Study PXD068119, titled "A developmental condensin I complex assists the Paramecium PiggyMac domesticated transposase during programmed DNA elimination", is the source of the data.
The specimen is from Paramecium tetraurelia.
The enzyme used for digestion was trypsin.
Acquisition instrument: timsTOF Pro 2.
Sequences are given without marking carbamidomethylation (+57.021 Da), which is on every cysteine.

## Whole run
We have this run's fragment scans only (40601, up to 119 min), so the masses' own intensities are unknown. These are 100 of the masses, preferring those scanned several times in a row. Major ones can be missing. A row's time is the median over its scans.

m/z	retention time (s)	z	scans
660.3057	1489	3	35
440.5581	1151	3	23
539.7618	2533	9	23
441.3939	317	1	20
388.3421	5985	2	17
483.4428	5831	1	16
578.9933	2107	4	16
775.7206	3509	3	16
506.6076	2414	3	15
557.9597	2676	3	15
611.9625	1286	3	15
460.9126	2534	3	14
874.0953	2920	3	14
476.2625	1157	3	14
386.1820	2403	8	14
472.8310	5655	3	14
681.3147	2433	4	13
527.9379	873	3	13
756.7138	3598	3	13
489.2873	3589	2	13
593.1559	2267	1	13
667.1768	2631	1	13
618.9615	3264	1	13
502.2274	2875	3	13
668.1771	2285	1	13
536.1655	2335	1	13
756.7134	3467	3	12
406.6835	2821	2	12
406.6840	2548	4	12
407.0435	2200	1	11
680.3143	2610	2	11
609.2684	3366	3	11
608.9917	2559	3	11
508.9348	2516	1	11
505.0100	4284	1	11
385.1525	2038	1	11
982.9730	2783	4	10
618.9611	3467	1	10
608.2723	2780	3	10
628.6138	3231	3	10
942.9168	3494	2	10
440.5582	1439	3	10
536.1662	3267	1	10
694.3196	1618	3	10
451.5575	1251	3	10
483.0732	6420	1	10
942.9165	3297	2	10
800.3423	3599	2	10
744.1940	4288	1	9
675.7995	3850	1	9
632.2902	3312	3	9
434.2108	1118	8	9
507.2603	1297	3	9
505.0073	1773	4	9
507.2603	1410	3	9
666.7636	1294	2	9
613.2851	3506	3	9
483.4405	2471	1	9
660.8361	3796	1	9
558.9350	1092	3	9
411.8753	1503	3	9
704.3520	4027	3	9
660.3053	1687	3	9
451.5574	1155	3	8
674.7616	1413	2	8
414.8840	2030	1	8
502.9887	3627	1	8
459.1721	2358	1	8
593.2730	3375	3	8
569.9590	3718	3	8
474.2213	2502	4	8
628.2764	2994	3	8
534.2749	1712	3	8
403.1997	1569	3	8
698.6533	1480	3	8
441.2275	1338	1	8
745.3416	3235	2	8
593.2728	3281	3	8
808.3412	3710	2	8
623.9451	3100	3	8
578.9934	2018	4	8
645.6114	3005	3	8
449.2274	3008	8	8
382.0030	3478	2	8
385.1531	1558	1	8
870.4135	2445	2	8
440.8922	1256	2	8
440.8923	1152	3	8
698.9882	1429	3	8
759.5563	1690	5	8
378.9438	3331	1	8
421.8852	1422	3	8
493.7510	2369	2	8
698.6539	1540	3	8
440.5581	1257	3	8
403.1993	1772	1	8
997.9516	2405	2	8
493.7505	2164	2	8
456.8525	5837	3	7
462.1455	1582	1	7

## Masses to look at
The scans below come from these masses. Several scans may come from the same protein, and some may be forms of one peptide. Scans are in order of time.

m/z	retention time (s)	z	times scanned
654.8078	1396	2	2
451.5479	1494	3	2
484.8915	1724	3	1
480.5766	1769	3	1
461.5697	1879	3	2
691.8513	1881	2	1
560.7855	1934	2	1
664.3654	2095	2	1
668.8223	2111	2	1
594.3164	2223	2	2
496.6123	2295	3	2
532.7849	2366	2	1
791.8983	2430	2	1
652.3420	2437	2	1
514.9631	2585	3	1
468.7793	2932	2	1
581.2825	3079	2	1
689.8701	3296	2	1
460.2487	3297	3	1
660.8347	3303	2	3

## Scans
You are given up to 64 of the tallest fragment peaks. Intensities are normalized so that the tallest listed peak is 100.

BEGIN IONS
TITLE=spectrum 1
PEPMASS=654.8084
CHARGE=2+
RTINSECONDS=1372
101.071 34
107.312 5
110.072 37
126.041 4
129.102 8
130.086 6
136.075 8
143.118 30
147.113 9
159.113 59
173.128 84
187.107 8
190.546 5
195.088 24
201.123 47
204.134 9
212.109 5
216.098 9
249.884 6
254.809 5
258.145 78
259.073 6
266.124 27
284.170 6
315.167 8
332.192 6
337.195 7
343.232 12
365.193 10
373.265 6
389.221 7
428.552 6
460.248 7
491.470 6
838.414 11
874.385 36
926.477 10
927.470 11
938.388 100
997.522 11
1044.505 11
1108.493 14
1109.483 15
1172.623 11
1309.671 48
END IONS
Ions assigned: 147.113 y1, 204.134 y2, 332.192 y3, 938.388 y8, 1108.493 y10, 201.123 b2, 258.145 b3, 129.102 y1-H2O, 130.086 y1-NH3, 187.107 y2-NH3, 315.167 y3-NH3, 874.385 y8-CH4SO, 173.128 a2, 216.098 internal-SQ, 101.071 immonium Q
Peptide candidates:
  SLGISQEM[Oxidation]DQGK (0.99)
Protein: DNA-directed RNA polymerases I, II, and III subunit RPABC3 (GSPATT00002070001, A0DFX5)
Probable co-eluting peptide: HGAVSVALDANGAK (2+), giving 195.088 b2, 266.124 b3, 365.193 b4, 460.248 y5, 1172.623 y13

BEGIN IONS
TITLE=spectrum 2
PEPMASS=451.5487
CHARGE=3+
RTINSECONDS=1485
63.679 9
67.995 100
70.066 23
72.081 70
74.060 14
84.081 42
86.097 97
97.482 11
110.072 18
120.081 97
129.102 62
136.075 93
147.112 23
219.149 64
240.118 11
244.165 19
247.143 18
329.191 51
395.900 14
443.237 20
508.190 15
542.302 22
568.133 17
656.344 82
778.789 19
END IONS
Ions assigned: -
Peptide candidates: unknown

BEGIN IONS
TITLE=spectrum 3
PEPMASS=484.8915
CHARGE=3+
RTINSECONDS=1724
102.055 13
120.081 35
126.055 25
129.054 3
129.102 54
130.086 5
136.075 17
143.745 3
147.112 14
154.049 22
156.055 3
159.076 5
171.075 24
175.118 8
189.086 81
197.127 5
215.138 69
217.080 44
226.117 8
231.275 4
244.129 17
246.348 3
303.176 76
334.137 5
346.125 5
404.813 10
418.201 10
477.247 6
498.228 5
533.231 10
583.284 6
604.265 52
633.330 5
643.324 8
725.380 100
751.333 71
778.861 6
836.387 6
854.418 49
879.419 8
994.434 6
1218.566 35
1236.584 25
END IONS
Ions assigned: 175.118 y1, 303.176 y2, 418.201 y3, 533.231 y4, 604.265 y5, 751.333 y6, 879.419 y7, 1236.584 y10, 217.080 b2, 346.125 b3, 1218.566 y10-H2O, 189.086 a2, 244.129 internal-DK, 334.137 internal-FAD, 102.055 immonium E, 120.081 immonium F
Peptide candidates:
  SEELDKFADDQR (0.99)
Protein: DNA-directed RNA polymerases I, II, and III subunit RPABC3 (GSPATT00002070001, A0DFX5)

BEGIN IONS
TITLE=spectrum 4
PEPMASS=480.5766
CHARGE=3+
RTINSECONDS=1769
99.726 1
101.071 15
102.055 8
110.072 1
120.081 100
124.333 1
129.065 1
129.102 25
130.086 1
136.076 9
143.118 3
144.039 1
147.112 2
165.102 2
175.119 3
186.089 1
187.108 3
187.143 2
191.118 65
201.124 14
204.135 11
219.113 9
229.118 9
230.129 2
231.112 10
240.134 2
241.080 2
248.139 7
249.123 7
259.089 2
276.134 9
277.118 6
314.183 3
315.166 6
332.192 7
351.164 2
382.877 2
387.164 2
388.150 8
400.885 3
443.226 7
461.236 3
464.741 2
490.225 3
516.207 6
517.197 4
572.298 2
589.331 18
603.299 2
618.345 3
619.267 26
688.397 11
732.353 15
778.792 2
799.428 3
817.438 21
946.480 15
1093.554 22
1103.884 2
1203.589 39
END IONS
Ions assigned: -
Peptide candidates: none found

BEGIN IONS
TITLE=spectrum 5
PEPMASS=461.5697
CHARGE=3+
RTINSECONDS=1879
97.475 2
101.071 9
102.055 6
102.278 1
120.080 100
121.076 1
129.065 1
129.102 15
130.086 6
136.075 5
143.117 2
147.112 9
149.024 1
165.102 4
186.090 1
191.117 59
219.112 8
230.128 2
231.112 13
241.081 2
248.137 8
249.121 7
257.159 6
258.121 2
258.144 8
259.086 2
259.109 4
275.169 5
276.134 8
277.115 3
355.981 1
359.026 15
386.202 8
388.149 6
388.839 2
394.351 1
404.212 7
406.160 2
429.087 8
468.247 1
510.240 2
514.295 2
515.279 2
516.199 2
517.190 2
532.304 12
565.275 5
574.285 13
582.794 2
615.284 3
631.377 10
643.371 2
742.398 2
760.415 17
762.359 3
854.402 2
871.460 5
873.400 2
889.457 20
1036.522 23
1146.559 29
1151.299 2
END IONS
Ions assigned: 147.112 y1, 275.169 y2, 404.212 y3, 532.304 y4, 631.377 y5, 760.415 y6, 889.457 y7, 1036.522 y8, 582.794 y9++, 219.112 b2, 129.102 y1-H2O, 130.086 y1-NH3, 257.159 y2-H2O, 258.144 y2-NH3, 386.202 y3-H2O, 514.295 y4-H2O, 515.279 y4-NH3, 742.398 y6-H2O, 871.460 y7-H2O, 1146.559 y9-H2O, 574.285 y9-NH3++, 191.117 a2, 248.137 internal-FQ-CO, 249.121 internal-FE-CO, 276.134 internal-FQ, 277.115 internal-FE, 388.149 internal-FEE-H2O, 406.160 internal-FEE, 101.071 immonium Q, 102.055 immonium E, 120.080 immonium F
Peptide candidates:
  AFQFEEVKEQK (0.99)
Protein: SH2 domain-containing protein (GSPATT00016879001, A0DHH5)

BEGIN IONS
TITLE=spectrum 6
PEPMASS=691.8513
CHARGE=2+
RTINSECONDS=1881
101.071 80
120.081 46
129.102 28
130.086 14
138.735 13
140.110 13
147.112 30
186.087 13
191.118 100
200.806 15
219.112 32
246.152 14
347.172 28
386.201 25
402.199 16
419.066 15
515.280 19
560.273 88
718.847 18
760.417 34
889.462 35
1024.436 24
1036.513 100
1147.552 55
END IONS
The same neutral mass as scan 5, in a different charge state and at about the same time. The peaks in common include scan 5's b2, y1, y6 and y7.
Ions assigned: 147.112 y1, 760.417 y6, 889.462 y7, 219.112 b2, 347.172 b3, 129.102 y1-H2O, 130.086 y1-NH3, 386.201 y3-H2O, 515.280 y4-NH3, 1147.552 y9-NH3, 191.118 a2, 101.071 immonium Q, 120.081 immonium F
Peptide candidates:
  AFQFEEVKEQK (0.99)
Protein: SH2 domain-containing protein (GSPATT00016879001, A0DHH5)

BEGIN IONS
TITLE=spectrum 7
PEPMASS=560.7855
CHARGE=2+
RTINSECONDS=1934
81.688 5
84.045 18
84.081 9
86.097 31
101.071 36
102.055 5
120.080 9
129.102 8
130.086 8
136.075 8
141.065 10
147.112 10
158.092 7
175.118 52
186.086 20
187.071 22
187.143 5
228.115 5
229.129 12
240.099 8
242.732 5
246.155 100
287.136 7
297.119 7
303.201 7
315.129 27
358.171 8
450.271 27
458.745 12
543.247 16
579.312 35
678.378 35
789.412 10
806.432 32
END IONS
Ions assigned: 147.112 y1, 303.201 y3, 450.271 y4, 579.312 y5, 678.378 y6, 806.432 y7, 187.071 b2, 315.129 b3, 129.102 y1-H2O, 130.086 y1-NH3, 789.412 y7-NH3, 458.745 y8-H2O++, 297.119 b3-H2O, 287.136 a3, 84.045 immonium E-H2O, 84.081 immonium K-NH3, 101.071 immonium Q, 102.055 immonium E, 120.080 immonium F
Peptide candidates:
  ADQQVEFGVK (0.99)
Protein: Chromosome undetermined scaffold_1, whole genome shotgun sequence (GSPATT00000551001, Q6BGL2)

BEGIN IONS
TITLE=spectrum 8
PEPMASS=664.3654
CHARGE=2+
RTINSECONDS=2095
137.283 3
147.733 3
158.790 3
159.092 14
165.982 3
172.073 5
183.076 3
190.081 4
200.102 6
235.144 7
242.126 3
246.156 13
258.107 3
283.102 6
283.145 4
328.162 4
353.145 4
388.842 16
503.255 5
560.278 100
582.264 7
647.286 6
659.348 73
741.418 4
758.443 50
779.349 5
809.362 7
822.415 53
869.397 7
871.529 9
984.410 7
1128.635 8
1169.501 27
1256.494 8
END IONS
Ions assigned: 758.443 y7, 871.529 y8, 1128.635 y10, 200.102 b2, 328.162 b3, 741.418 y7-NH3, 183.076 b2-NH3
Peptide candidates:
  AQQELPTVQSVK (0.90)
Protein: Cilia- and flagella-associated protein 52 (GSPATT00025338001, A0EBD7)

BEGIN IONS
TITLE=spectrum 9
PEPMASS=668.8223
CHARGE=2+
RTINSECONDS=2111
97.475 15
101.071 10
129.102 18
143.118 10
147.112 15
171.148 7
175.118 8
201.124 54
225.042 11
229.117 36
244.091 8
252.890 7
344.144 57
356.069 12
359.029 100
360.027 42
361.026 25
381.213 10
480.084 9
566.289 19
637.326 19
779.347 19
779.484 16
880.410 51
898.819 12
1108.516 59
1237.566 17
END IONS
Ions assigned: 147.112 y1, 381.213 y3, 566.289 y5, 637.326 y6, 880.410 y8, 1108.516 y10, 1237.566 y11, 229.117 b2, 344.144 b3, 129.102 y1-H2O, 201.124 a2, 244.091 internal-DQ, 101.071 immonium Q
Peptide candidates:
  VEDIDQAGQSFK (0.99)
Protein: DNA-directed RNA polymerases I, II, and III subunit RPABC3 (GSPATT00002070001, A0DFX5)

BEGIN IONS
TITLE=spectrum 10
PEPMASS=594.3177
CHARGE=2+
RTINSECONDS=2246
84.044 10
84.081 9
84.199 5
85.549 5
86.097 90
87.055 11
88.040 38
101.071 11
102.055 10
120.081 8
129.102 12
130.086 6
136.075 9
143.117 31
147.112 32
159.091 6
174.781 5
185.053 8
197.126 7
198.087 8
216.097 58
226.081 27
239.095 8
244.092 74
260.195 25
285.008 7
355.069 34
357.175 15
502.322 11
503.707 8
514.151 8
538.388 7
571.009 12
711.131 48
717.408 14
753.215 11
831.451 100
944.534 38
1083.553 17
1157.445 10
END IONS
Ions assigned: 147.112 y1, 260.195 y2, 502.322 y4, 717.408 y6, 831.451 y7, 944.534 y8, 244.092 b2, 357.175 b3, 129.102 y1-H2O, 130.086 y1-NH3, 226.081 b2-H2O, 87.055 a1, 216.097 a2, 84.044 immonium E-H2O, 84.081 immonium K-NH3, 86.097 immonium L/I, 101.071 immonium Q, 102.055 immonium E
Peptide candidates:
  NEINSQLELK (0.99)
Protein: TLDc domain-containing protein (GSPATT00023741001, A0E6U6)

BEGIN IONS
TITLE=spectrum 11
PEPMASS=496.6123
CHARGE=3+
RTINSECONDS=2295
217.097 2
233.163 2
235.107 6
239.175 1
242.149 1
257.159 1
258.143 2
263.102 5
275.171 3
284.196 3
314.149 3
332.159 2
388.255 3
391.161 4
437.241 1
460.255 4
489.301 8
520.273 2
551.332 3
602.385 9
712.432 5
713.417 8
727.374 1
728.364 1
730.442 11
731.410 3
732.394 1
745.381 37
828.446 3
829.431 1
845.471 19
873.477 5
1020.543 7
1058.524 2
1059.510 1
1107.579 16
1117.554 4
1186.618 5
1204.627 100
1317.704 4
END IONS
Ions assigned: 275.171 y2, 520.273 y5, 745.381 y7, 873.477 y8, 437.241 y8++, 1020.543 y9, 1107.579 y10, 1204.627 y11, 1317.704 y12, 284.196 b3, 257.159 y2-H2O, 258.143 y2-NH3, 727.374 y7-H2O, 1186.618 y11-H2O, 217.097 internal-SF-H2O, 235.107 internal-SF, 314.149 internal-PSF-H2O, 332.159 internal-PSF, 460.255 internal-PSFK
Peptide candidates:
  GIIPSFKPQGSTQK (0.99)
Protein: SH2 domain-containing protein (GSPATT00016879001, A0DHH5)

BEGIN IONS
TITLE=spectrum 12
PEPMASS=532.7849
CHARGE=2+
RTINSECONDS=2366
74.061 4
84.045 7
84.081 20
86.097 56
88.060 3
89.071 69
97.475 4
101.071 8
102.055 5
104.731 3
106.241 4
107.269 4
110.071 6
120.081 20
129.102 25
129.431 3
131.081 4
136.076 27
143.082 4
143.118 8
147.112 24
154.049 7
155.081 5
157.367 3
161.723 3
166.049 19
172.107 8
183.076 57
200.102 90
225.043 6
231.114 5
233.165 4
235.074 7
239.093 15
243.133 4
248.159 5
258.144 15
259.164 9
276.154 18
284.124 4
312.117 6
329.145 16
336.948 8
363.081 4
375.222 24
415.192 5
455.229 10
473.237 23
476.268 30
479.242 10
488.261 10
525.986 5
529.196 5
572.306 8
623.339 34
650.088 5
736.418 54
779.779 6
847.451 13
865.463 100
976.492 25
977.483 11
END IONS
Ions assigned: 147.112 y1, 276.154 y2, 375.222 y3, 476.268 y4, 623.339 y5, 736.418 y6, 865.463 y7, 200.102 b2, 329.145 b3, 129.102 y1-H2O, 258.144 y2-H2O, 847.451 y7-H2O, 976.492 y8-NH3, 488.261 y8-H2O++, 183.076 b2-NH3, 312.117 b3-NH3, 172.107 a2, 243.133 internal-EL, 74.061 immonium T, 84.045 immonium E-H2O, 84.081 immonium K-NH3, 86.097 immonium L/I, 101.071 immonium Q, 102.055 immonium E, 120.081 immonium F
Peptide candidates:
  AQELFTVEK (0.99)
Protein: SH2 domain-containing protein (GSPATT00016879001, A0DHH5)

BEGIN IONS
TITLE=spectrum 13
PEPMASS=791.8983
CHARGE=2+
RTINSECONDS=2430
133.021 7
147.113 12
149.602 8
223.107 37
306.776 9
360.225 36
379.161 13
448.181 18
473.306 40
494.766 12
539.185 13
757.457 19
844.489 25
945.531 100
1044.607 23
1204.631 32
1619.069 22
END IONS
Ions assigned: 147.113 y1, 360.225 y3, 473.306 y4, 757.457 y7, 844.489 y8, 945.531 y9, 1044.607 y10, 1204.631 y11, 379.161 b3, 539.185 b4, 223.107 a2
Peptide candidates:
  SYQCVTSGQVINVK (0.99)
Protein: EGF-like domain-containing protein (GSPATT00008532001, A0CMN6)

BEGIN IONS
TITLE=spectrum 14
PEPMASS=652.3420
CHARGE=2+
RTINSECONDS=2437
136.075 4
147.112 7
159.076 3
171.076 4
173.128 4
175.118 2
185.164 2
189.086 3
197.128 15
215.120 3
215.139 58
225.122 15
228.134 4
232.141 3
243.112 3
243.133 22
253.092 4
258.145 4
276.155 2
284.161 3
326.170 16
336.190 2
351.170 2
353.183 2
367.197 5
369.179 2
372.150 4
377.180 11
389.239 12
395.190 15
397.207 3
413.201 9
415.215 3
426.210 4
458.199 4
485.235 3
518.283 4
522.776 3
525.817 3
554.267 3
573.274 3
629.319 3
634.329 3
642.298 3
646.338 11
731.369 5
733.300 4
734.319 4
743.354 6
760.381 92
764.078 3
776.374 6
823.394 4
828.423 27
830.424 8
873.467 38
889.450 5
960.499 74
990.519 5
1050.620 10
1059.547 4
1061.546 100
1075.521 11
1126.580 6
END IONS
Ions assigned: 147.112 y1, 276.155 y2, 389.239 y3, 518.283 y4, 646.338 y5, 760.381 y6, 873.467 y7, 960.499 y8, 1061.546 y9, 243.133 b2, 258.145 y2-H2O, 629.319 y5-NH3, 743.354 y6-NH3, 225.122 b2-H2O, 326.170 b3-H2O, 413.201 b4-H2O, 215.139 a2, 171.076 internal-TS-H2O, 189.086 internal-TS, 228.134 internal-IN, 372.150 internal-NQE, 485.235 internal-INQE
Peptide candidates:
  ELTSINQELEK (0.99)
Protein: a variant or close relative of 60S ribosomal protein L13a (GSPATT00033765001, A0BZE5)

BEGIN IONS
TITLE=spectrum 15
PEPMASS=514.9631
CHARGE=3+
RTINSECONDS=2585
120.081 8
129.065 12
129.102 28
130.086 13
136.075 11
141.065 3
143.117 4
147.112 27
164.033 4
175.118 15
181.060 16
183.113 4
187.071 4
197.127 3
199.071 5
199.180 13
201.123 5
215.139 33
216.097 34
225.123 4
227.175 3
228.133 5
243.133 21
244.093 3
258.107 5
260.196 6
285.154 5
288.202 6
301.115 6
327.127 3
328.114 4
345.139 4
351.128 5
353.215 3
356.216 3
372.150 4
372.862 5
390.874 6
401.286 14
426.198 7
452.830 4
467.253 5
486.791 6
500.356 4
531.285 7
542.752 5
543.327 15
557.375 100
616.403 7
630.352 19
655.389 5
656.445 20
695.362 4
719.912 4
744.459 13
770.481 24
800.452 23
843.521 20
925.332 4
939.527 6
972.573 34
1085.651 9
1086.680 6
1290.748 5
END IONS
Ions assigned: 147.112 y1, 260.196 y2, 616.403 y5, 744.459 y6, 843.521 y7, 972.573 y8, 486.791 y8++, 1085.651 y9, 543.327 y9++, 216.097 b2, 345.139 b3, 129.102 y1-H2O, 130.086 y1-NH3, 655.389 y11-H2O++, 719.912 y12-NH3++, 199.071 b2-NH3, 327.127 b3-H2O, 328.114 b3-NH3, 356.216 internal-EII
Peptide candidates:
  SQEIIEVQKEVLK (0.99)
Protein: SH2 domain-containing protein (GSPATT00016879001, A0DHH5)

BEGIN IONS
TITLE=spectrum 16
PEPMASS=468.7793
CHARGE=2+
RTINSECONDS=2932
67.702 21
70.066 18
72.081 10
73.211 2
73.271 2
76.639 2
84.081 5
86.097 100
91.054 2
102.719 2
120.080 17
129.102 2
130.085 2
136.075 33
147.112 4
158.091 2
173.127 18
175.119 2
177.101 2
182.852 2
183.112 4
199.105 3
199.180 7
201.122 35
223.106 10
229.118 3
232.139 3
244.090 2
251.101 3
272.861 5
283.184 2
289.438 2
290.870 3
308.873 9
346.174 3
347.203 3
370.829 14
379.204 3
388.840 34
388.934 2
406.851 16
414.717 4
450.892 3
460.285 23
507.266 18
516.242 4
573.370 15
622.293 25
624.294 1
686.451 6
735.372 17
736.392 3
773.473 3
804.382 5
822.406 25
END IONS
Ions assigned: 175.119 y1, 347.203 y3, 460.285 y4, 573.370 y5, 686.451 y6, 773.473 y7, 251.101 b2, 158.091 y1-NH3, 346.174 b3-H2O, 223.106 a2, 86.097 immonium L/I, 136.075 immonium Y
Peptide candidates:
  YSLILTAR (0.99)
Protein: Uncharacterized protein (GSPATT00031502001, A0BRV4)

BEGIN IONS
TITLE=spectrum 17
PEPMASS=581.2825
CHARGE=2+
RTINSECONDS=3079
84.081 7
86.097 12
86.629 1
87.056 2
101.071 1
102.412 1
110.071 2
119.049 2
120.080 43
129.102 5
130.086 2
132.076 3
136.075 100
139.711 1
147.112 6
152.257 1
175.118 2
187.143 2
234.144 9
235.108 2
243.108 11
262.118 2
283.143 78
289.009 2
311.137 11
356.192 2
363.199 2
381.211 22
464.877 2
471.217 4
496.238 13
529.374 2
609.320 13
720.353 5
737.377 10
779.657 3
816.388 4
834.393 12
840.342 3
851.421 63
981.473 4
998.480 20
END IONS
Ions assigned: 147.112 y1, 234.144 y2, 381.211 y3, 496.238 y4, 609.320 y5, 737.377 y6, 851.421 y7, 998.480 y8, 311.137 b2, 129.102 y1-H2O, 130.086 y1-NH3, 363.199 y3-H2O, 720.353 y6-NH3, 834.393 y7-NH3, 283.143 a2, 235.108 internal-FS, 243.108 internal-NQ, 262.118 internal-FN, 356.192 internal-NQL, 471.217 internal-NQLD, 84.081 immonium K-NH3, 86.097 immonium L/I, 87.056 immonium N, 101.071 immonium Q, 120.080 immonium F, 136.075 immonium Y
Peptide candidates:
  YFNQLDFSK (0.99)
Protein: EGF-like domain-containing protein (GSPATT00008532001, A0CMN6)

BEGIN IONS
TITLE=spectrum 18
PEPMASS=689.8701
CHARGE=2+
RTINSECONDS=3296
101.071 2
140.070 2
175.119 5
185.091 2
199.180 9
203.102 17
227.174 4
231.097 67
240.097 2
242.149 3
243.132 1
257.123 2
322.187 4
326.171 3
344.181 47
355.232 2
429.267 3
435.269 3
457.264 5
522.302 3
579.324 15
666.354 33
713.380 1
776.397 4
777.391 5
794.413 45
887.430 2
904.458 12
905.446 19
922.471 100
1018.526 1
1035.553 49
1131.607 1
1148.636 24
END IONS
Ions assigned: 175.119 y1, 322.187 y2, 435.269 y3, 522.302 y4, 579.324 y5, 666.354 y6, 794.413 y7, 922.471 y8, 1035.553 y9, 1148.636 y10, 231.097 b2, 344.181 b3, 457.264 b4, 713.380 b6, 776.397 y7-H2O, 777.391 y7-NH3, 904.458 y8-H2O, 905.446 y8-NH3, 1018.526 y9-NH3, 1131.607 y10-NH3, 326.171 b3-H2O, 203.102 a2, 429.267 a4, 199.180 internal-LI-CO, 227.174 internal-LI, 242.149 internal-IQ, 243.132 internal-EL, 257.123 internal-QQ, 355.232 internal-LIQ, 101.071 immonium Q
Peptide candidates:
  TELIQQSGSLFR (0.99)
Protein: 60S ribosomal protein L13a (GSPATT00033765001, A0BZE5)

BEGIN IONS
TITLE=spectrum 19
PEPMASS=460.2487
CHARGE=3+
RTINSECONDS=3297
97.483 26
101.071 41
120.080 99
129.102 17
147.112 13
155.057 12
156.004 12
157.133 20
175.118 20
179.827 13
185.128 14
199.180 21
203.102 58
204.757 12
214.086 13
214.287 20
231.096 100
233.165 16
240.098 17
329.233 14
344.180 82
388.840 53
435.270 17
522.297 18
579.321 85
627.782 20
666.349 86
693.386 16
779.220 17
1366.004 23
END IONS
Same neutral mass as scan 18, in a different charge state and at about the same time. Shared peaks include that scan's b2, b3, y1, y3, y4, y5 and y6.
Ions assigned: 175.118 y1, 435.270 y3, 522.297 y4, 579.321 y5, 666.349 y6, 231.096 b2, 344.180 b3, 203.102 a2, 101.071 immonium Q, 120.080 immonium F
Peptide candidates:
  TELIQQSGSLFR (0.99)
Protein: 60S ribosomal protein L13a (GSPATT00033765001, A0BZE5)

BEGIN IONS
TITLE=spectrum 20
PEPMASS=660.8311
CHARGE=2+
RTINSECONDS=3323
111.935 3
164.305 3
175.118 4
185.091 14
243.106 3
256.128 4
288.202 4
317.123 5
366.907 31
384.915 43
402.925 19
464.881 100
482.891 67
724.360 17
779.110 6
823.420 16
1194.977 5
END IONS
Ions assigned: 175.118 y1, 288.202 y2, 724.360 y6, 823.420 y7, 185.091 b2, 256.128 b3
Peptide candidates:
  [Acetyl]-AAANQVYSDAIR (0.99)
Protein: Actin-related protein 2/3 complex subunit 4 (GSPATT00005484001, A0BUM1)

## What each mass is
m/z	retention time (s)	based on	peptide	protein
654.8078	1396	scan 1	SLGISQEM[Oxidation]DQGK	DNA-directed RNA polymerases I, II, and III subunit RPABC3 (A0DFX5)
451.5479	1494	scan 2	unknown	-
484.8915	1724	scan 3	SEELDKFADDQR	DNA-directed RNA polymerases I, II, and III subunit RPABC3 (A0DFX5)
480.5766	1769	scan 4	unknown	-
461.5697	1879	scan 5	AFQFEEVKEQK	SH2 domain-containing protein (A0DHH5)
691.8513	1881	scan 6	AFQFEEVKEQK	SH2 domain-containing protein (A0DHH5)
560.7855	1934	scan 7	ADQQVEFGVK	Chromosome undetermined scaffold_1, whole genome shotgun sequence (Q6BGL2)
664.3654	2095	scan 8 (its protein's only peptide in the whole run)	AQQELPTVQSVK	Cilia- and flagella-associated protein 52 (A0EBD7) (rests on one peptide)
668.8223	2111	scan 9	VEDIDQAGQSFK	DNA-directed RNA polymerases I, II, and III subunit RPABC3 (A0DFX5)
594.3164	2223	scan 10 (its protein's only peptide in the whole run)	NEINSQLELK	TLDc domain-containing protein (A0E6U6) (rests on one peptide)
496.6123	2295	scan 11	GIIPSFKPQGSTQK	SH2 domain-containing protein (A0DHH5)
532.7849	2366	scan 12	AQELFTVEK	SH2 domain-containing protein (A0DHH5)
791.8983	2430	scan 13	SYQCVTSGQVINVK	EGF-like domain-containing protein (A0CMN6)
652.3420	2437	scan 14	ELTSINQELEK	a variant or close relative of 60S ribosomal protein L13a (A0BZE5)
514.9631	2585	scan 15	SQEIIEVQKEVLK	SH2 domain-containing protein (A0DHH5)
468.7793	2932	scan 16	YSLILTAR	Uncharacterized protein (A0BRV4)
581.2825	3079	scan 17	YFNQLDFSK	EGF-like domain-containing protein (A0CMN6)
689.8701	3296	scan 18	TELIQQSGSLFR	60S ribosomal protein L13a (A0BZE5)
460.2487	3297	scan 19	TELIQQSGSLFR	60S ribosomal protein L13a (A0BZE5)
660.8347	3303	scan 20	[Acetyl]-AAANQVYSDAIR	Actin-related protein 2/3 complex subunit 4 (A0BUM1)

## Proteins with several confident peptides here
- Scans 1, 3 and 9: 3 peptides of DNA-directed RNA polymerases I, II, and III subunit RPABC3 (GSPATT00002070001, A0DFX5). These scans cover residues 15-26, 66-77 and 129-140 of its 148 residues.
- Scans 5, 6, 11, 12 and 15: 4 peptides of SH2 domain-containing protein (GSPATT00016879001, A0DHH5). These scans cover residues 282-294, 302-312, 351-364 and 373-381 of its 467 residues.
- Scans 13 and 17: 2 peptides of EGF-like domain-containing protein (GSPATT00008532001, A0CMN6). These scans cover residues 215-223 and 471-484 of its 537 residues.
- Scans 14, 18 and 19: 2 peptides of 60S ribosomal protein L13a (GSPATT00033765001, A0BZE5) or of its close relatives.